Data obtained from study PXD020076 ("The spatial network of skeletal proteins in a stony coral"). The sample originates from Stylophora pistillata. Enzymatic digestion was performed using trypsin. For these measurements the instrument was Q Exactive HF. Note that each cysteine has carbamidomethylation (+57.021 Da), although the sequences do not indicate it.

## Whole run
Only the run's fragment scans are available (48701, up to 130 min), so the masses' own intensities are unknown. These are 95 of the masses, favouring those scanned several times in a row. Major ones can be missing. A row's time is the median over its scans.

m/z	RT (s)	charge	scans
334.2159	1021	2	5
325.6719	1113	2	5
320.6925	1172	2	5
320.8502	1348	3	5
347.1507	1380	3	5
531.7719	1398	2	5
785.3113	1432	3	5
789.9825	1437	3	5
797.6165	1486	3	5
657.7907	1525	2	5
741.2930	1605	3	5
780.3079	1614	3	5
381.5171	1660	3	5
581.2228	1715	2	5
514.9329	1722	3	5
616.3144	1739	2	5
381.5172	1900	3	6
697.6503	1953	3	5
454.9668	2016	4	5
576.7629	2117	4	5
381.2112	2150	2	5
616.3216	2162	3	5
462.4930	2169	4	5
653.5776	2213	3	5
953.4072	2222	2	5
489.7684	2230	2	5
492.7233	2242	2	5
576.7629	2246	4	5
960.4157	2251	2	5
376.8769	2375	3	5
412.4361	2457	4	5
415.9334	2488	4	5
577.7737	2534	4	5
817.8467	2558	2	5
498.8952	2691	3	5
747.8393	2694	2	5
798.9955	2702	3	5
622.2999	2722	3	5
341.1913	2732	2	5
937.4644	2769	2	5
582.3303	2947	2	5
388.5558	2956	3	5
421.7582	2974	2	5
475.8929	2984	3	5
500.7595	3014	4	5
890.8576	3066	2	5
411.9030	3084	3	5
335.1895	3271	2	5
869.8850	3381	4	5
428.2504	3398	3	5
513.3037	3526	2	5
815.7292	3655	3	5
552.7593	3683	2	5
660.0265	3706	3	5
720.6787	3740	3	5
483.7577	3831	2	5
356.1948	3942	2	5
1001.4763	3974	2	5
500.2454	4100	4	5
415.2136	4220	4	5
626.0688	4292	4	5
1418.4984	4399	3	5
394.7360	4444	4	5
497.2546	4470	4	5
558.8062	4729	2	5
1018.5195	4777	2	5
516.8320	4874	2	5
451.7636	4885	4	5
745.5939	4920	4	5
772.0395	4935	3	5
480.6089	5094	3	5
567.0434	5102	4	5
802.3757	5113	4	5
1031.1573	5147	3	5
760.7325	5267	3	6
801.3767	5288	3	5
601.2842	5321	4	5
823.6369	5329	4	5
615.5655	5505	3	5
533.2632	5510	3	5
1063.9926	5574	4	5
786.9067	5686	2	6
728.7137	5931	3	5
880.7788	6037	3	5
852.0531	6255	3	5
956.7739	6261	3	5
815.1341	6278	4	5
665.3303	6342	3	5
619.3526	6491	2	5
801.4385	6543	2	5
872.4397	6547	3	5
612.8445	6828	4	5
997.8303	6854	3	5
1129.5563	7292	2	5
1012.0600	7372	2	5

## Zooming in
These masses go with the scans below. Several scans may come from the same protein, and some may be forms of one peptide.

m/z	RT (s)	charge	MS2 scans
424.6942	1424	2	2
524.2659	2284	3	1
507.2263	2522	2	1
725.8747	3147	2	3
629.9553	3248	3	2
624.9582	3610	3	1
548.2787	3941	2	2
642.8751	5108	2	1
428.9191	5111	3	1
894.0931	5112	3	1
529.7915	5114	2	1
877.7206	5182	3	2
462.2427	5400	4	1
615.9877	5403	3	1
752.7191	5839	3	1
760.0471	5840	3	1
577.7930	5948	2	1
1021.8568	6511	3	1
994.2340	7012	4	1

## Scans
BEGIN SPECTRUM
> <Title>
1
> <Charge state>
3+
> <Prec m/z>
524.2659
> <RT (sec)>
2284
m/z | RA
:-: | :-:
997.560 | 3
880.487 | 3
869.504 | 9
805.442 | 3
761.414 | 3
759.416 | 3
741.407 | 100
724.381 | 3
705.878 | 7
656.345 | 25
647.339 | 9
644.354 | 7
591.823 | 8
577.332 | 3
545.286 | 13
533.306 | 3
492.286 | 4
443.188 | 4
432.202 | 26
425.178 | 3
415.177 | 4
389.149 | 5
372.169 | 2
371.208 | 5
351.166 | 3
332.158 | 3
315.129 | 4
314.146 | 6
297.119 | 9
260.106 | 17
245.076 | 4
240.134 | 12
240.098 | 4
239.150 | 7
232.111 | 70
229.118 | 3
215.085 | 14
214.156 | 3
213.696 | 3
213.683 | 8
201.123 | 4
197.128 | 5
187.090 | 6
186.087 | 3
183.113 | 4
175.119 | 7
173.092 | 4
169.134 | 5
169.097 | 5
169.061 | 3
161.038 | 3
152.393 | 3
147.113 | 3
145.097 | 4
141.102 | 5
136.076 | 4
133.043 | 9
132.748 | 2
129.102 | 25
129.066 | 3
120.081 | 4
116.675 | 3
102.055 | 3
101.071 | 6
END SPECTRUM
Plausible peptides:
* CVEGQQKPVLPCR, very strong
Fragment ions:
- 741.407: y6
- 232.111: a2
- 432.202: y3
- 656.345: y11++
- 260.106: b2
- 545.286: y4
- 297.119: internal EGQ-H2O
- 647.339: y11-H2O++
- 869.504: y7
- 133.043: a1
- 591.823: y10++
- 175.119: y1
- 644.354: y5
- 705.878: y12++
- 314.146: internal GQQ
- 101.071: imm(Q)
- 371.208: y6++
- 389.149: b3
- 197.128: internal PV
- 169.134: internal PV-CO
- 415.177: y3-NH3
- 201.123: internal VE-CO
- 315.129: internal EGQ
- 443.188: internal EGQQ
- 186.087: internal GQ
- 102.055: imm(E)
- 997.560: y8
- 724.381: y6-NH3
- 229.118: internal VE

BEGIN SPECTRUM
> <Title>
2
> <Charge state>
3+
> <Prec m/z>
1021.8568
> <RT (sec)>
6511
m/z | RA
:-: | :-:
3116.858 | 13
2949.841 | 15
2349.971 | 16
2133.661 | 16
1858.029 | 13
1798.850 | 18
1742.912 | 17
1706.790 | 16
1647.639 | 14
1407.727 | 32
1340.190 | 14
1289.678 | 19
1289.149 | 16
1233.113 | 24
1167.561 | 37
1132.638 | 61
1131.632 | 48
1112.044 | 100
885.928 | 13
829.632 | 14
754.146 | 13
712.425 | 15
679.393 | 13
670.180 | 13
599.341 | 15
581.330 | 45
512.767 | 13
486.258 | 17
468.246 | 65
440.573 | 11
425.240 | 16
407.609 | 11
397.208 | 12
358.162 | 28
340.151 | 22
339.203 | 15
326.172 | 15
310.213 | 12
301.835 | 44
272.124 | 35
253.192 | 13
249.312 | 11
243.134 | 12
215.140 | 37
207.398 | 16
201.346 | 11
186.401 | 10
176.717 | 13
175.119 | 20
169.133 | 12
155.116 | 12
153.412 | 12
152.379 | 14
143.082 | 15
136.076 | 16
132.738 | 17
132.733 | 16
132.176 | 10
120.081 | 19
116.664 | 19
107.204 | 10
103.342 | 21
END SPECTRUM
Plausible peptides:
* AAELTILQPVIDSGCSPDIEKYLCLTR via the M+1 peak, strong
Fragment ions:
- 1112.044: y19++
- 468.246: b5-H2O
- 581.330: b6-H2O
- 1167.561: y20-NH3++
- 272.124: b3
- 1407.727: y11
- 358.162: internal DIE
- 340.151: internal DIE-H2O
- 175.119: y1
- 1798.850: y15
- 486.258: b5
- 425.240: internal PVID
- 1289.149: y22++
- 136.076: imm(Y)
- 712.425: b7
- 326.172: internal PDI
- 599.341: b6
- 339.203: internal LQP
- 143.082: b2
- 310.213: internal PVI

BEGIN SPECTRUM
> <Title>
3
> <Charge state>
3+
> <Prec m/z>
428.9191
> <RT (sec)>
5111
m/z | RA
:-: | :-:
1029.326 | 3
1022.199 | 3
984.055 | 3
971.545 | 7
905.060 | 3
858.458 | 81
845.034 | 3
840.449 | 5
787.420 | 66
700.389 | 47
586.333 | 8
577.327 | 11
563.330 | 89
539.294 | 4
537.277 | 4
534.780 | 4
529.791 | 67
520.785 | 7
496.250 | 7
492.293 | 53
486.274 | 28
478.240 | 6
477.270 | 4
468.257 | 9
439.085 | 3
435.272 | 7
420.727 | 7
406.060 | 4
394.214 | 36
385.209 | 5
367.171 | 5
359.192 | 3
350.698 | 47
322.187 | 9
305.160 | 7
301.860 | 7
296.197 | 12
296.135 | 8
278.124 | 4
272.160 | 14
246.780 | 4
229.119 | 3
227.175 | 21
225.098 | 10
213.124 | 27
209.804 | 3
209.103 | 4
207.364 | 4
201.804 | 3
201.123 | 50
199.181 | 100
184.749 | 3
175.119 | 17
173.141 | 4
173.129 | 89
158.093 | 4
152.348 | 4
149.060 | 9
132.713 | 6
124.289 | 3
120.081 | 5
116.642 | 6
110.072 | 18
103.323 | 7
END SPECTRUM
Plausible peptides:
* LLSLASHAGLFR, very strong
Fragment ions:
- 199.181: a2
- 173.129: internal LS-CO
- 563.330: y5
- 858.458: y8
- 529.791: y10++
- 787.420: y7
- 492.293: y4
- 201.123: internal LS
- 700.389: y6
- 350.698: y6++
- 394.214: y7++
- 486.274: y9++
- 227.175: b2
- 110.072: imm(H)
- 175.119: y1
- 272.160: internal SLA
- 296.197: b3-H2O
- 577.327: y11-H2O++
- 225.098: internal SH
- 322.187: y2
- 296.135: internal ASH
- 586.333: y11++
- 520.785: y10-H2O++
- 305.160: y2-NH3
- 420.727: y8-H2O++
- 435.272: y3
- 971.545: y9
- 367.171: internal ASHA
- 385.209: y7-H2O++
- 840.449: y8-H2O
- 120.081: imm(F)
- 158.093: y1-NH3
- 278.124: internal ASH-H2O
- 209.103: internal HA
- 477.270: y9-H2O++
- 359.192: internal SLAS

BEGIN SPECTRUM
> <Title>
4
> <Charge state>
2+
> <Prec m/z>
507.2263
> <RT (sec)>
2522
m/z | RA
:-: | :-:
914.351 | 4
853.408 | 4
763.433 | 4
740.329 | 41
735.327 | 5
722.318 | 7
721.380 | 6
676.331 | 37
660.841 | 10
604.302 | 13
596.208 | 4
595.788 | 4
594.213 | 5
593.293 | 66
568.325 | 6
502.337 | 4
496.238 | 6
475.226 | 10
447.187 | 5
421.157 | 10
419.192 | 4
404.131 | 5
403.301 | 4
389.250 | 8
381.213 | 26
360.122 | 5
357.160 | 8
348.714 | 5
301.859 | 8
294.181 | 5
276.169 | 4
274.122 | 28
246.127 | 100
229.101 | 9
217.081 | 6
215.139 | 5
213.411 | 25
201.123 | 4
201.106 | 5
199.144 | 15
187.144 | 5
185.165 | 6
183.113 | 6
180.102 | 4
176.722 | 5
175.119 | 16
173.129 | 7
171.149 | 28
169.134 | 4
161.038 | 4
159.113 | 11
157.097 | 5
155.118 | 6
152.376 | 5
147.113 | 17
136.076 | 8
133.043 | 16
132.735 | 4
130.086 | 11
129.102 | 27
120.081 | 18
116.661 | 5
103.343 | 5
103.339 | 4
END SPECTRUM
Plausible peptides:
* CIM(ox)PDSFK, very strong
Fragment ions:
- 246.127: a2
- 593.293: y5
- 740.329: y6
- 676.331: y6-CH4SO
- 274.122: b2
- 129.102: y1-H2O
- 381.213: y3
- 120.081: imm(F)
- 147.113: y1
- 133.043: a1
- 130.086: y1-NH3
- 421.157: b3
- 475.226: parent-CH4SO++
- 357.160: b3-CH4SO
- 722.318: y6-H2O
- 496.238: y4
- 360.122: internal M(ox)PD
- 294.181: y2
- 447.187: internal PDSF
- 276.169: y2-H2O
- 853.408: y7

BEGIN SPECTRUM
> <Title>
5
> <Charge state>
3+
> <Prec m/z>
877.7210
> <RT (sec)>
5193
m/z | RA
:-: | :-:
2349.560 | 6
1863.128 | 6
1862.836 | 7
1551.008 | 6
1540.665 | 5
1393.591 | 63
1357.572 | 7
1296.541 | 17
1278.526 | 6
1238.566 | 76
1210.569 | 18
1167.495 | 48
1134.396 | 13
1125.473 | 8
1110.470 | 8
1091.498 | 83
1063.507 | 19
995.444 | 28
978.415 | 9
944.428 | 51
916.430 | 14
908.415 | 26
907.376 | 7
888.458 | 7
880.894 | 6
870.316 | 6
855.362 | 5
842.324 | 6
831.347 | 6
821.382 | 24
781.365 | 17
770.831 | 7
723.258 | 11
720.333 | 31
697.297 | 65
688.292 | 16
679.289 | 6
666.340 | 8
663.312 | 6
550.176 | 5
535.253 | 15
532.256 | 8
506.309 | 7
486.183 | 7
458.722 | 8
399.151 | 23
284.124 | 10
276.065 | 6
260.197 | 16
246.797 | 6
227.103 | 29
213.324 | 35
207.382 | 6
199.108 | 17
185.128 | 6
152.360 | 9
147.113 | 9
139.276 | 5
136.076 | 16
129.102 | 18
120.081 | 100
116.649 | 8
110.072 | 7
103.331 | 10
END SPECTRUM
Plausible peptides:
* IAALHCDYFFPEGDSSTGQCDLK, very strong
Fragment ions:
- 120.081: imm(F)
- 1091.498: b9
- 1238.566: b10
- 697.297: y13++
- 1393.591: y13
- 944.428: b8
- 1167.495: y11
- 720.333: y6
- 227.103: internal PE
- 995.444: y9
- 908.415: y8
- 821.382: y7
- 399.151: internal PEGD
- 1063.507: a9
- 129.102: y1-H2O
- 1210.569: a10
- 199.108: internal PE-CO
- 1296.541: y12
- 781.365: b7
- 260.197: y2
- 688.292: y13-H2O++
- 136.076: imm(Y)
- 535.253: y4
- 916.430: a8
- 284.124: internal PEG
- 147.113: y1
- 978.415: y9-NH3
- 1110.470: y10
- 666.340: b6
- 506.309: b5
- 770.831: y14++
- 486.183: internal PEGDS
- 110.072: imm(H)
- 185.128: b2
- 663.312: y5
- 276.065: internal CD
- 1278.526: y12-H2O
- 1540.665: y14

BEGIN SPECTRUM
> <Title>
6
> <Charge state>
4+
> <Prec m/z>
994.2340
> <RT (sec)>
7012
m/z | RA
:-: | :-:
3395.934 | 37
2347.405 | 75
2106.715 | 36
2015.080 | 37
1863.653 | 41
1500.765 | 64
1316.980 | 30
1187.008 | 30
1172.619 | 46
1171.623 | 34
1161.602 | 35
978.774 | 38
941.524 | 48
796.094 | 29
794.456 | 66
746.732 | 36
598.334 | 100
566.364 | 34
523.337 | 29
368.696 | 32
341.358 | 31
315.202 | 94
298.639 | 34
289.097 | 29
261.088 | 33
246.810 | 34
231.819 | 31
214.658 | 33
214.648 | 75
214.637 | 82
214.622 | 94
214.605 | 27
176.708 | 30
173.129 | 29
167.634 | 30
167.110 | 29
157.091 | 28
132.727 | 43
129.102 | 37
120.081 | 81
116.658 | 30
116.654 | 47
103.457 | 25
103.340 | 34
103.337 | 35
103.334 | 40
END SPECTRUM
Plausible peptides:
* NKLPLPECTWIYPDEDGTDGLCQLSEFPVPWPAK via the M+1 peak, weak
Fragment ions:
- 598.334: y5
- 315.202: y3
- 120.081: imm(F)
- 794.456: y7
- 941.524: y8
- 129.102: y1-H2O
- 566.364: b5

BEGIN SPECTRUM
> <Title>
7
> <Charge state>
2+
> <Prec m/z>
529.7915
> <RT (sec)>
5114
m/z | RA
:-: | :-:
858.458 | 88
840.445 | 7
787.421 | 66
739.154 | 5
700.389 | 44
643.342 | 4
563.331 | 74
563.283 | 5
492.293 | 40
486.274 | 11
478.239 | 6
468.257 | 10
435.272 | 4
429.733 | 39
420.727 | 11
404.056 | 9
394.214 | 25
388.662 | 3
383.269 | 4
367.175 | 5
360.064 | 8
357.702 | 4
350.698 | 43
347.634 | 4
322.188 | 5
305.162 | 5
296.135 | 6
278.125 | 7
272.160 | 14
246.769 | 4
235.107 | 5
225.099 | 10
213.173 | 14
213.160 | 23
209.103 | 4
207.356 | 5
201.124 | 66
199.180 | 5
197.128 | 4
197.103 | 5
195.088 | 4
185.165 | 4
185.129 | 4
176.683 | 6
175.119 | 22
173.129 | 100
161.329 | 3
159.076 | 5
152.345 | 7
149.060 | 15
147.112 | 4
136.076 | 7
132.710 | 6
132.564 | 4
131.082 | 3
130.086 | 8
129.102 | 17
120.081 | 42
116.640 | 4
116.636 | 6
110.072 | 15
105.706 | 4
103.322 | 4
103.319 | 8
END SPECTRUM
Relative to scan 3, the neutral mass is about 226.17 Da lighter. Shared peaks include scan 3's y4, y5, y6, y6++, y7, y7++, y8 and y9++.
Plausible peptides:
* SLASHAGLFR, very strong
Fragment ions:
- 173.129: a2
- 858.458: y8
- 563.331: y5
- 201.124: b2
- 787.421: y7
- 700.389: y6
- 350.698: y6++
- 120.081: imm(F)
- 492.293: y4
- 429.733: y8++
- 394.214: y7++
- 175.119: y1
- 110.072: imm(H)
- 272.160: b3
- 486.274: y9++
- 420.727: y8-H2O++
- 225.099: internal SH
- 278.125: internal ASH-H2O
- 840.445: y8-H2O
- 296.135: internal ASH
- 478.239: b5-H2O
- 367.175: internal ASHA
- 322.188: y2
- 305.162: y2-NH3
- 197.103: internal SH-CO
- 159.076: internal AS
- 185.129: internal LA
- 435.272: y3
- 209.103: internal HA
- 131.082: internal AS-CO

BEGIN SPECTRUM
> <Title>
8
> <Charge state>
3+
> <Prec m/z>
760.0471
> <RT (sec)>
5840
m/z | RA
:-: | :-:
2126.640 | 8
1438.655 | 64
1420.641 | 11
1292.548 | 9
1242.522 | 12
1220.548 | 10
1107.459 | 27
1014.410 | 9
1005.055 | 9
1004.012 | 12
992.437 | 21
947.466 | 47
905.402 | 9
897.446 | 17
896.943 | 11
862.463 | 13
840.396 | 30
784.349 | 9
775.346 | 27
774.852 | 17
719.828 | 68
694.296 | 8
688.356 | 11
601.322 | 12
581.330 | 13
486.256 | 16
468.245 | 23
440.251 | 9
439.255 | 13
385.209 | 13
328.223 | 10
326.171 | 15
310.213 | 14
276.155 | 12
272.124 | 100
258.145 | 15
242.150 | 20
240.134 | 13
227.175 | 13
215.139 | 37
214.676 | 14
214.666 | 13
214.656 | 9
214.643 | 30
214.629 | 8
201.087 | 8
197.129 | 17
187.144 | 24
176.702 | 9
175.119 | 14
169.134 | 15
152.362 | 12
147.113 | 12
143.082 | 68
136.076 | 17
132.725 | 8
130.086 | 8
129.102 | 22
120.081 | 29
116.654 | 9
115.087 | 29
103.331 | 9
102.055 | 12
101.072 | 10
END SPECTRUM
Plausible peptides:
* AAELTILQPVIDSGCSPDIEK, carrying a sodium ion in place of a proton (+21.982 Da) at an undetermined site, strong
Fragment ions:
- 272.124: b3
- 719.828: y13++
- 143.082: b2
- 1438.655: y13
- 947.466: y17++
- 215.139: internal LT
- 840.396: y15++
- 115.087: a2
- 775.346: y14-NH3++
- 187.144: internal LT-CO
- 468.245: b5-H2O
- 129.102: y1-H2O
- 992.437: y9
- 242.150: internal LQ
- 897.446: y16++ isotope
- 197.129: internal PV
- 774.852: y14-H2O++
- 486.256: b5
- 258.145: y2-H2O
- 326.171: internal PDI
- 169.134: internal PV-CO
- 310.213: internal PVI
- 385.209: b4
- 581.330: b6-H2O
- 227.175: internal IL
- 1242.522: y11
- 1004.012: y18++
- 276.155: y2
- 601.322: y5
- 102.055: imm(E)
- 147.113: y1
- 1420.641: y13-H2O
- 688.356: y6
- 896.943: y16++
- 328.223: internal LTI
- 101.072: imm(Q)
- 905.402: y8
- 201.087: internal AE
- 130.086: y1-NH3

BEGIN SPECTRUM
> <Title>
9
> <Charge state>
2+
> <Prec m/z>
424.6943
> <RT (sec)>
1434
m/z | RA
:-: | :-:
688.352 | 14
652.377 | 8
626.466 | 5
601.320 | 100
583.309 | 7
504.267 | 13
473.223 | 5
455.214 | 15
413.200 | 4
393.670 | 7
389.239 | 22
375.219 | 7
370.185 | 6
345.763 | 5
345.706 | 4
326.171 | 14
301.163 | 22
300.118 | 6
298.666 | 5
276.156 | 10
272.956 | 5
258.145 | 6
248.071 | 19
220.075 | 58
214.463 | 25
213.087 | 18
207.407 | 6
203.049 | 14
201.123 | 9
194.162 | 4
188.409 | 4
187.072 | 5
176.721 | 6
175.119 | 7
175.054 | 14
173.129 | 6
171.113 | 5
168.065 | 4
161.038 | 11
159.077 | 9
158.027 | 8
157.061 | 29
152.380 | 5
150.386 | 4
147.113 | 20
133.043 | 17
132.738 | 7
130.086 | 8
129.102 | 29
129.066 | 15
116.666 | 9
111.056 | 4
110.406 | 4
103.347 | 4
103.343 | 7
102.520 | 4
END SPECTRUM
Compared with scan 8, this peptide measures about 1429.75 Da lighter. The peaks in common include scan 8's y1, y2, y5 and y6.
Plausible peptides:
* CSPDIEK, very strong
Fragment ions:
- 601.320: y5
- 220.075: a2
- 129.102: y1-H2O
- 389.239: y3
- 301.163: y5++
- 147.113: y1
- 248.071: b2
- 213.087: internal PD
- 133.043: a1
- 455.214: internal PDIE
- 688.352: y6
- 326.171: internal PDI
- 504.267: y4
- 276.156: y2
- 130.086: y1-NH3
- 583.309: y5-H2O
- 258.145: y2-H2O
- 300.118: internal SPD
- 413.200: internal SPDI

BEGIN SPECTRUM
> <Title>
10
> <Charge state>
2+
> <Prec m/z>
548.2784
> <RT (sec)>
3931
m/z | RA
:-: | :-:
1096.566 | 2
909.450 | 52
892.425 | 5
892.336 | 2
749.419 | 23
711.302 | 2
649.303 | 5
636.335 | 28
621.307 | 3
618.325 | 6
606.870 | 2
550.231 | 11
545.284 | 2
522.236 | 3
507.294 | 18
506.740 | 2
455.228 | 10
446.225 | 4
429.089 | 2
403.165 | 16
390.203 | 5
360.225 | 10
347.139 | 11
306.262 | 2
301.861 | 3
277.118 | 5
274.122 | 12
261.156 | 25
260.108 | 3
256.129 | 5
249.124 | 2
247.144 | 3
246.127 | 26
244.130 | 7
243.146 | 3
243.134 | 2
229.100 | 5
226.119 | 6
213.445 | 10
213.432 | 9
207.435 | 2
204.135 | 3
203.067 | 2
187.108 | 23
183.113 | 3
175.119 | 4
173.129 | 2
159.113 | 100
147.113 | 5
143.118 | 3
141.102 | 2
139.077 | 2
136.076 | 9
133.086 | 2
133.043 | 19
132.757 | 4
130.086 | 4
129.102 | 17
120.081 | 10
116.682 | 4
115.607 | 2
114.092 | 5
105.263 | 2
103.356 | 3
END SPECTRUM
Plausible peptides:
* SVCLEFVNK, very strong
Fragment ions:
- 159.113: a2
- 909.450: y7
- 636.335: y5
- 246.127: internal CL-CO
- 261.156: y2
- 187.108: b2
- 749.419: y6
- 133.043: imm(C(cam))
- 507.294: y4
- 129.102: y1-H2O
- 403.165: internal CLE
- 274.122: internal CL
- 550.231: internal CLEF
- 347.139: b3
- 455.228: y7++
- 120.081: imm(F)
- 360.225: y3
- 244.130: y2-NH3
- 618.325: y5-H2O
- 277.118: internal EF
- 147.113: y1
- 892.425: y7-NH3
- 390.203: internal LEF
- 446.225: y7-H2O++
- 130.086: y1-NH3
- 247.144: internal FV
- 243.146: y2-H2O
- 260.108: internal VC
- 243.134: internal LE
- 249.124: internal EF-CO

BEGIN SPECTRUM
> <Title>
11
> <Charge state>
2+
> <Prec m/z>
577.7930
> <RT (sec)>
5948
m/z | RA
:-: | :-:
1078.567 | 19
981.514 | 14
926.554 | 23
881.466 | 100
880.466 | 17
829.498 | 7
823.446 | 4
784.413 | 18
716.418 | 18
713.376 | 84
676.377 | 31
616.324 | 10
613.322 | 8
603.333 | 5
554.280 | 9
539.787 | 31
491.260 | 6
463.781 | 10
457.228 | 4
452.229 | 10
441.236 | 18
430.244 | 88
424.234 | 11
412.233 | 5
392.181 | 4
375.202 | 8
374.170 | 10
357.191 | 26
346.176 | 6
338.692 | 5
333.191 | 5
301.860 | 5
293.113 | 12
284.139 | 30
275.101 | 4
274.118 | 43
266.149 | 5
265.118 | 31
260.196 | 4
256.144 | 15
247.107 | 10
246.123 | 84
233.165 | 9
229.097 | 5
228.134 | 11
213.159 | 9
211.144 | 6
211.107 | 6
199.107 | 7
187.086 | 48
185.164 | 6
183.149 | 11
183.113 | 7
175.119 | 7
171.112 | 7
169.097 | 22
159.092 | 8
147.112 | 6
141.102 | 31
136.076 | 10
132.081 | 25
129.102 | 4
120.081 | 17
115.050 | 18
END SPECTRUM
Plausible peptides:
* SWPAPWPWK, very strong
Fragment ions:
- 881.466: y7
- 430.244: y3
- 713.376: y5
- 246.123: a2
- 274.118: b2
- 141.102: internal PA-CO
- 284.139: internal WP
- 357.191: y5++
- 169.097: internal PA
- 441.236: y7++
- 784.413: y6
- 256.144: internal WP-CO
- 452.229: internal WPAP
- 616.324: y4
- 159.092: imm(W)
- 147.112: y1
- 333.191: y2
- 266.149: internal PAP
- 412.233: y3-H2O
- 129.102: y1-H2O

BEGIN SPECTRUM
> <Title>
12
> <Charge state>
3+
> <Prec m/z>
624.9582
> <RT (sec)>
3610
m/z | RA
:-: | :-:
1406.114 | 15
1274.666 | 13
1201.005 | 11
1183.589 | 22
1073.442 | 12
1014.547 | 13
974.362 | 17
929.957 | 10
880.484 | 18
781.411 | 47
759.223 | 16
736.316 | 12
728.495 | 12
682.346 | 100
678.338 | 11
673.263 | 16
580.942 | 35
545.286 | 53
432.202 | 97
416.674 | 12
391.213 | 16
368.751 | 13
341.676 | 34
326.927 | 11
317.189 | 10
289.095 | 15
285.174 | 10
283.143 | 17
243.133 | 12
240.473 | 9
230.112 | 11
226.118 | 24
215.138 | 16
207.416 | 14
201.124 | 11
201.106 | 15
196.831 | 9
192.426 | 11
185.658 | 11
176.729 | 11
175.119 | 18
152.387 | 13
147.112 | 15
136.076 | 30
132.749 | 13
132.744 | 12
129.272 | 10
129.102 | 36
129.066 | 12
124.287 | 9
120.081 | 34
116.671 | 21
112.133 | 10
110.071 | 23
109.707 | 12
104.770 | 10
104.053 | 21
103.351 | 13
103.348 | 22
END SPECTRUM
Plausible peptides:
* MPQCTADTSVVHLPCR via the M+1 peak, very strong
Fragment ions:
- 682.346: y5
- 432.202: y3
- 545.286: y4
- 781.411: y6
- 580.942: y15+++
- 341.676: y5++
- 226.118: internal PQ
- 110.071: imm(H)
- 1183.589: y10
- 104.053: imm(M)
- 175.119: y1
- 880.484: y7
- 974.362: b9-H2O
- 391.213: y6++
- 673.263: internal PQCTAD
- 289.095: internal QC
- 201.106: a2
- 1073.442: b10-H2O
- 678.338: y12++

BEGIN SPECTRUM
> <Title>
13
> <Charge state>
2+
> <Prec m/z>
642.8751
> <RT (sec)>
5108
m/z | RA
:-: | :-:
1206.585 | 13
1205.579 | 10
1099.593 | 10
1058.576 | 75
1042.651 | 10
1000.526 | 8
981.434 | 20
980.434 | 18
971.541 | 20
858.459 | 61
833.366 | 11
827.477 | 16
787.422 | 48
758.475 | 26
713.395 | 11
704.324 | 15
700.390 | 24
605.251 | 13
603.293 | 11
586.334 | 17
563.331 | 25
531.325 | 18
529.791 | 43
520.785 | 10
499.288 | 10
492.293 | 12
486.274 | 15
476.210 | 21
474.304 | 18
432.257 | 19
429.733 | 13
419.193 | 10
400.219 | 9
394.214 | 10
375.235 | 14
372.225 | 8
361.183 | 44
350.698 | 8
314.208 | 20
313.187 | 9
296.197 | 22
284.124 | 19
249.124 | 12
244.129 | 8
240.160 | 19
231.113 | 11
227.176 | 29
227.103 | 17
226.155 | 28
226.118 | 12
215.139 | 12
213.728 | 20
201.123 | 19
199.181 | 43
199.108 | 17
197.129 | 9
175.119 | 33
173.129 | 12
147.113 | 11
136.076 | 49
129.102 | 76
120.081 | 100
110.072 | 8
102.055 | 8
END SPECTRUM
The same neutral mass as scan 3, at another charge and at about the same time. The peaks in common include that scan's y6++, y7, y7++, y8, y9, y9++, y10++ and y11++.
Plausible peptides:
* LLSLASHAGLFR, very strong
Fragment ions:
- 120.081: imm(F)
- 1058.576: y10
- 858.459: y8
- 787.422: y7
- 199.181: a2
- 529.791: y10++
- 175.119: y1
- 227.176: b2
- 563.331: y5
- 700.390: y6
- 296.197: b3-H2O
- 314.208: b3
- 971.541: y9
- 201.123: internal LS
- 586.334: y11++
- 486.274: y9++
- 429.733: y8++
- 173.129: internal LS-CO
- 492.293: y4
- 394.214: y7++
- 520.785: y10-H2O++
- 110.072: imm(H)
- 350.698: y6++

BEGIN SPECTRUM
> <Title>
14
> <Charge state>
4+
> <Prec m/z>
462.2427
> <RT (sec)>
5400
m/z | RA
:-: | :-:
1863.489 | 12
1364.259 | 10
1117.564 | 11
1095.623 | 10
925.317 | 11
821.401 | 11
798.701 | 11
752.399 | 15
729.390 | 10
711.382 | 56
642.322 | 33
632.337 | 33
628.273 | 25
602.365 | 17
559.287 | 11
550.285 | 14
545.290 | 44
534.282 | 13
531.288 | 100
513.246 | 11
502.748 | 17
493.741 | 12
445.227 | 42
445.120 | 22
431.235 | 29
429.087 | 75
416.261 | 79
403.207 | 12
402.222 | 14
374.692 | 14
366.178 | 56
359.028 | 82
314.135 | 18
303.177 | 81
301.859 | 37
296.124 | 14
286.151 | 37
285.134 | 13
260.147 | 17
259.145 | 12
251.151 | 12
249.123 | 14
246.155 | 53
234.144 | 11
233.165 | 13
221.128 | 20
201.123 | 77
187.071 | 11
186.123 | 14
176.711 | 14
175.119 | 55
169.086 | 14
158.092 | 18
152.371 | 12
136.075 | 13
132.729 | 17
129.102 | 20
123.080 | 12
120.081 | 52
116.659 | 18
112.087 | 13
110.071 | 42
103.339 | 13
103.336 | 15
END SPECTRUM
Plausible peptides:
* DLHFDKTFLPTDLQR, very strong
Fragment ions:
- 531.288: y4
- 303.177: y2
- 416.261: y3
- 201.123: a2
- 366.178: b3
- 711.382: y6-H2O
- 175.119: y1
- 120.081: imm(F)
- 110.071: imm(H)
- 286.151: y2-NH3
- 632.337: y5
- 628.273: b5
- 221.128: internal TF-CO
- 314.135: internal PTD
- 158.092: y1-NH3
- 502.748: b8++
- 550.285: b9-H2O++
- 249.123: internal TF
- 296.124: internal PTD-H2O
- 112.087: imm(R-NH3)
- 285.134: internal HF
- 493.741: b8-H2O++
- 251.151: internal LH
- 513.246: b4
- 559.287: b9++
- 1117.564: b9
- 729.390: y6

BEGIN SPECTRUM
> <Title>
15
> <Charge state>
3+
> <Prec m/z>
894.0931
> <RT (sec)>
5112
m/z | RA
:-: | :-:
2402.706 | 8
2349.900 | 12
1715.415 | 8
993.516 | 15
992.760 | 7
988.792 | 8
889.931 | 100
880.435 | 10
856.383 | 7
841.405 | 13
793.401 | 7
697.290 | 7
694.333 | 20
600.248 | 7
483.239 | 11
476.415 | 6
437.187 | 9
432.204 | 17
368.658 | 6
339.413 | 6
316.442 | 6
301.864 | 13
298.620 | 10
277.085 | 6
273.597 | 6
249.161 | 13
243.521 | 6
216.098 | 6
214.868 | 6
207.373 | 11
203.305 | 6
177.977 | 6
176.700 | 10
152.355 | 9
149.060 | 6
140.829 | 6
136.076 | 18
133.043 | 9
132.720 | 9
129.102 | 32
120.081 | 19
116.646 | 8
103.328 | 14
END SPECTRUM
Plausible peptides:
* YLCYTTVPPCKTSDLSVYVPCR via the M+1 peak, strong
Fragment ions:
- 889.931: y15++
- 694.333: y5
- 136.076: imm(Y)
- 432.204: y3
- 993.516: y8
- 249.161: a2
- 841.405: y14++
- 483.239: internal PPCK
- 880.435: y7
- 133.043: imm(C(cam))
- 437.187: b3
- 793.401: y6
- 600.248: b4

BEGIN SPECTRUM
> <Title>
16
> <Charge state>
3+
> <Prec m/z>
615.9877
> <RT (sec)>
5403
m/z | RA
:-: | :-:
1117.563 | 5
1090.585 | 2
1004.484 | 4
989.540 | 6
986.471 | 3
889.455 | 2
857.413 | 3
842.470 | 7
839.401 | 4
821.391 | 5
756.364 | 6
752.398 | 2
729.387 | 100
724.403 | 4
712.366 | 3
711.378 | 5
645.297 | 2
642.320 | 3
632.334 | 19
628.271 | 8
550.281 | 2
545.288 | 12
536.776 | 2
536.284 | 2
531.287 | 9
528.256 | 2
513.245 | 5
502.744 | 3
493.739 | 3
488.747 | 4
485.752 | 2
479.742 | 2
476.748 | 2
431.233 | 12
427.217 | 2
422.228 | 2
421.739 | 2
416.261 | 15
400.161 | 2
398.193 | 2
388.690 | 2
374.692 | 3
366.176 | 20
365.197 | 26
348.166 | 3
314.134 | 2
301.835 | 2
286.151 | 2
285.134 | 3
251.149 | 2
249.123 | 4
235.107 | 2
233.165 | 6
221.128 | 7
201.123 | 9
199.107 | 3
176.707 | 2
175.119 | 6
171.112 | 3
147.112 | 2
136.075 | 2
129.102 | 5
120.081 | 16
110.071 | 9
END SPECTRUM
Same neutral mass as scan 14, in a different charge state and at about the same time. Recurring here: scan 14's b5, b8++, b9, y1, y3, y4, y5 and y6.
Plausible peptides:
* DLHFDKTFLPTDLQR, very strong
Fragment ions:
- 729.387: y6
- 365.197: y6++
- 366.176: b3
- 632.334: y5
- 120.081: imm(F)
- 416.261: y3
- 531.287: y4
- 201.123: a2
- 110.071: imm(H)
- 628.271: b5
- 842.470: y7
- 221.128: internal TF-CO
- 989.540: y8
- 756.364: b6
- 175.119: y1
- 513.245: b4
- 711.378: y6-H2O
- 1117.563: b9
- 1004.484: b8
- 249.123: internal TF
- 839.401: b7-H2O
- 285.134: internal HF
- 493.739: b8-H2O++
- 171.112: internal PT-CO
- 857.413: b7
- 712.366: y6-NH3
- 199.107: internal PT
- 502.744: b8++
- 348.166: b3-H2O
- 986.471: b8-H2O
- 314.134: internal PTD
- 550.281: b9-H2O++
- 1090.585: y9
- 400.161: internal HFD
- 528.256: internal HFDK
- 421.739: y7++
- 286.151: y2-NH3
- 427.217: internal LPTD
- 251.149: internal LH

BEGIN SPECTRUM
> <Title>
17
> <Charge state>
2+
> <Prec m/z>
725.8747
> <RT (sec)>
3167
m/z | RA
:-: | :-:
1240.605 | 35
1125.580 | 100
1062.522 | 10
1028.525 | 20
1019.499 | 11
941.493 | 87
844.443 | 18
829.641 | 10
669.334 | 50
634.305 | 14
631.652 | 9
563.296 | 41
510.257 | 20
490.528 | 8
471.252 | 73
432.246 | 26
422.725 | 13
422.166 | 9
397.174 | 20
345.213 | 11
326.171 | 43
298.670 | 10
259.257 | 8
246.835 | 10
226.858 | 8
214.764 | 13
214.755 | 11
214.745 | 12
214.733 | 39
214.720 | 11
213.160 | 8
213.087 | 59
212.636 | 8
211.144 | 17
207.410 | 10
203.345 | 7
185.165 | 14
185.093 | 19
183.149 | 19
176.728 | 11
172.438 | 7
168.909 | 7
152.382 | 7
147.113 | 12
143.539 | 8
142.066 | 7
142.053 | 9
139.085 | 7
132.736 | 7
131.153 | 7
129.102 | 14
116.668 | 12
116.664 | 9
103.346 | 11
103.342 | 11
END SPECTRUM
Plausible peptides:
* IPDPSPPISDSPTK, very strong
Fragment ions:
- 1125.580: y11
- 941.493: y9
- 471.252: y9++
- 213.087: internal PD
- 669.334: y13++
- 326.171: b3
- 563.296: y11++
- 1240.605: y12
- 432.246: y4
- 1028.525: y10
- 397.174: internal PDPS
- 510.257: b5
- 183.149: a2
- 185.093: internal PS
- 844.443: y8
- 211.144: b2
- 634.305: y6
- 129.102: y1-H2O
- 422.725: y8++
- 147.113: y1
- 1019.499: b10
- 345.213: y3

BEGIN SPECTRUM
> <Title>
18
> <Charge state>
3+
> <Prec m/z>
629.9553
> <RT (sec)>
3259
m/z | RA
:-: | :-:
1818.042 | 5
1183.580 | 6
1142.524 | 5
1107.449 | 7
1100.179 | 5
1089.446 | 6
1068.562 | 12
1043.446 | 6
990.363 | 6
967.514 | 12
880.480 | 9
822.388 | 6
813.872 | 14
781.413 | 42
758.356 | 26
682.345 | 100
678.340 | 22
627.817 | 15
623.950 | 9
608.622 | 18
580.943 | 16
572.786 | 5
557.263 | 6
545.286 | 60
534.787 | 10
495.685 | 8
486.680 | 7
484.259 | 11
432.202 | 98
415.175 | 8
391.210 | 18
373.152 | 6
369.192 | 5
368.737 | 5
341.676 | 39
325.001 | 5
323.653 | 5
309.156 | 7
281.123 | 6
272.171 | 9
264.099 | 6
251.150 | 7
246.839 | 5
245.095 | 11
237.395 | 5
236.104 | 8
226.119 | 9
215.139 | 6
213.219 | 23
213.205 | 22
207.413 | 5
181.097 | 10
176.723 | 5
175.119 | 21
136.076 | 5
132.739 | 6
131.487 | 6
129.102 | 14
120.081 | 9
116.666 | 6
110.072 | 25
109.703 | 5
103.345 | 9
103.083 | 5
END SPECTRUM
Plausible peptides:
* M(ox)PQCTADTSVVHLPCR, very strong
Fragment ions:
- 682.345: y5
- 432.202: y3
- 545.286: y4
- 781.413: y6
- 341.676: y5++
- 758.356: y13++
- 110.072: imm(H)
- 678.340: y12++
- 175.119: y1
- 391.210: y6++
- 608.622: parent-CH4SO+++
- 580.943: y15+++
- 627.817: y11++
- 813.872: y14-NH3++
- 967.514: y8
- 1068.562: y9
- 245.095: b2
- 484.259: y8++
- 181.097: b2-CH4SO
- 534.787: y9++
- 880.480: y7
- 226.119: internal PQ
- 623.950: parent-H2O+++
- 415.175: y3-NH3
- 251.150: internal HL
- 309.156: b3-CH4SO
- 1107.449: b10
- 1183.580: y10
- 1043.446: b10-CH4SO
- 373.152: b3
- 990.363: b9-H2O
- 822.388: y14++

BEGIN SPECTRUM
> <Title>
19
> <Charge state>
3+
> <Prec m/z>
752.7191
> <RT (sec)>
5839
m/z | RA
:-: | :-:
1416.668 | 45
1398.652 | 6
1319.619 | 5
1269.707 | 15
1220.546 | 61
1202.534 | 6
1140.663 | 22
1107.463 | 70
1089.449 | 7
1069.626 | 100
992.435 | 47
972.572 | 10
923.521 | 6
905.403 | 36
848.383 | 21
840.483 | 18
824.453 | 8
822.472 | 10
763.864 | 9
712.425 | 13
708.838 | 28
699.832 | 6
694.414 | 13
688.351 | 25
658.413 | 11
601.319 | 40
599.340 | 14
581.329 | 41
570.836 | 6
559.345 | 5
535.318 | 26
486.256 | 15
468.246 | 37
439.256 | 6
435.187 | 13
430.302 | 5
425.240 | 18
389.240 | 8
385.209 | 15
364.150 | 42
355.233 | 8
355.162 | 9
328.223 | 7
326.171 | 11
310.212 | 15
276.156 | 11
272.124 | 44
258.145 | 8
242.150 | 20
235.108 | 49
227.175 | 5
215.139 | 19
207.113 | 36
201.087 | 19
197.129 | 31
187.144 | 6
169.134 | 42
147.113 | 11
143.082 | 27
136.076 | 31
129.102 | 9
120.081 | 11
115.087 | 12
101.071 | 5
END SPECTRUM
Compared with scan 8, this peptide measures about 21.98 Da lighter. Recurring here: that scan's b4, b5, y1, y2, y5, y6, y8 and y9. Moved by the same mass, divided by the ion's charge: scan 8's y11 to 1220.546, y13 to 1416.668, y13++ to 708.838.
Plausible peptides:
* AAELTILQPVIDSGCSPDIEK, very strong
Fragment ions:
- 1107.463: y10
- 1220.546: y11
- 992.435: y9
- 1416.668: y13
- 272.124: b3
- 169.134: internal PV-CO
- 581.329: b6-H2O
- 601.319: y5
- 468.246: b5-H2O
- 905.403: y8
- 197.129: internal PV
- 708.838: y13++
- 143.082: b2
- 688.351: y6
- 848.383: y7
- 242.150: internal LQ
- 215.139: internal LT
- 201.087: internal AE
- 425.240: internal PVID
- 840.483: b8
- 310.212: internal PVI
- 486.256: b5
- 385.209: b4
- 599.340: b6
- 694.414: b7-H2O
- 712.425: b7
- 115.087: a2
- 276.156: y2
- 147.113: y1
- 326.171: internal PDI
- 822.472: b8-H2O
- 129.102: y1-H2O
- 763.864: y14-H2O++
- 258.145: y2-H2O
- 355.233: internal ILQ
- 389.240: y3
- 1089.449: y10-H2O
- 328.223: internal LTI
- 1202.534: y11-H2O
- 699.832: y13-H2O++
- 187.144: internal LT-CO
- 1398.652: y13-H2O
- 1319.619: y12
- 101.071: imm(Q)
- 227.175: internal IL

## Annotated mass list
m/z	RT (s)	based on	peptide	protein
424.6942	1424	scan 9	CSPDIEK	Fzd4
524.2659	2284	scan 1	CVEGQQKPVLPCR	Fzd4
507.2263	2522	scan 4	CIM(ox)PDSFK	Fzd4
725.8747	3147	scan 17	IPDPSPPISDSPTK	Fzd4
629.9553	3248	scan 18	M(ox)PQCTADTSVVHLPCR	Fzd4
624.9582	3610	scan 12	MPQCTADTSVVHLPCR via the M+1 peak	Fzd4
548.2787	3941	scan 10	SVCLEFVNK	Fzd4
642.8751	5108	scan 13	LLSLASHAGLFR	Fzd4
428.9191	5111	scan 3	LLSLASHAGLFR	Fzd4
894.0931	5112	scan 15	YLCYTTVPPCKTSDLSVYVPCR via the M+1 peak	Fzd4
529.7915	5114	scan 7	SLASHAGLFR	Fzd4
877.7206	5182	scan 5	IAALHCDYFFPEGDSSTGQCDLK	Fzd4
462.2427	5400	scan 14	DLHFDKTFLPTDLQR	Fzd4
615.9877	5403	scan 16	DLHFDKTFLPTDLQR	Fzd4
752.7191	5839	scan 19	AAELTILQPVIDSGCSPDIEK	Fzd4
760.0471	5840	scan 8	AAELTILQPVIDSGCSPDIEK + a sodium ion in place of a proton (+21.982 Da) (site open)	Fzd4
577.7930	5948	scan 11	SWPAPWPWK	Fzd4
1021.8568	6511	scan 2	AAELTILQPVIDSGCSPDIEKYLCLTR via the M+1 peak	Fzd4
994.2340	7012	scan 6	NKLPLPECTWIYPDEDGTDGLCQLSEFPVPWPAK via the M+1 peak (uncertain)	Fzd4, if the peptide is right

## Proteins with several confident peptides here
- Scans 1, 2, 3, 4, 5, 7, 8, 9, 10, 11, 12, 13, 14, 15, 16, 17, 18 and 19: 14 peptides of Frizzled-4 (Fzd4, A0A2B4SXW0). These scans cover residues 397-404, 429-486, 505-550, 612-633, 637-648 and 681-702 of its 1316 residues. Scan 6 may belong here too.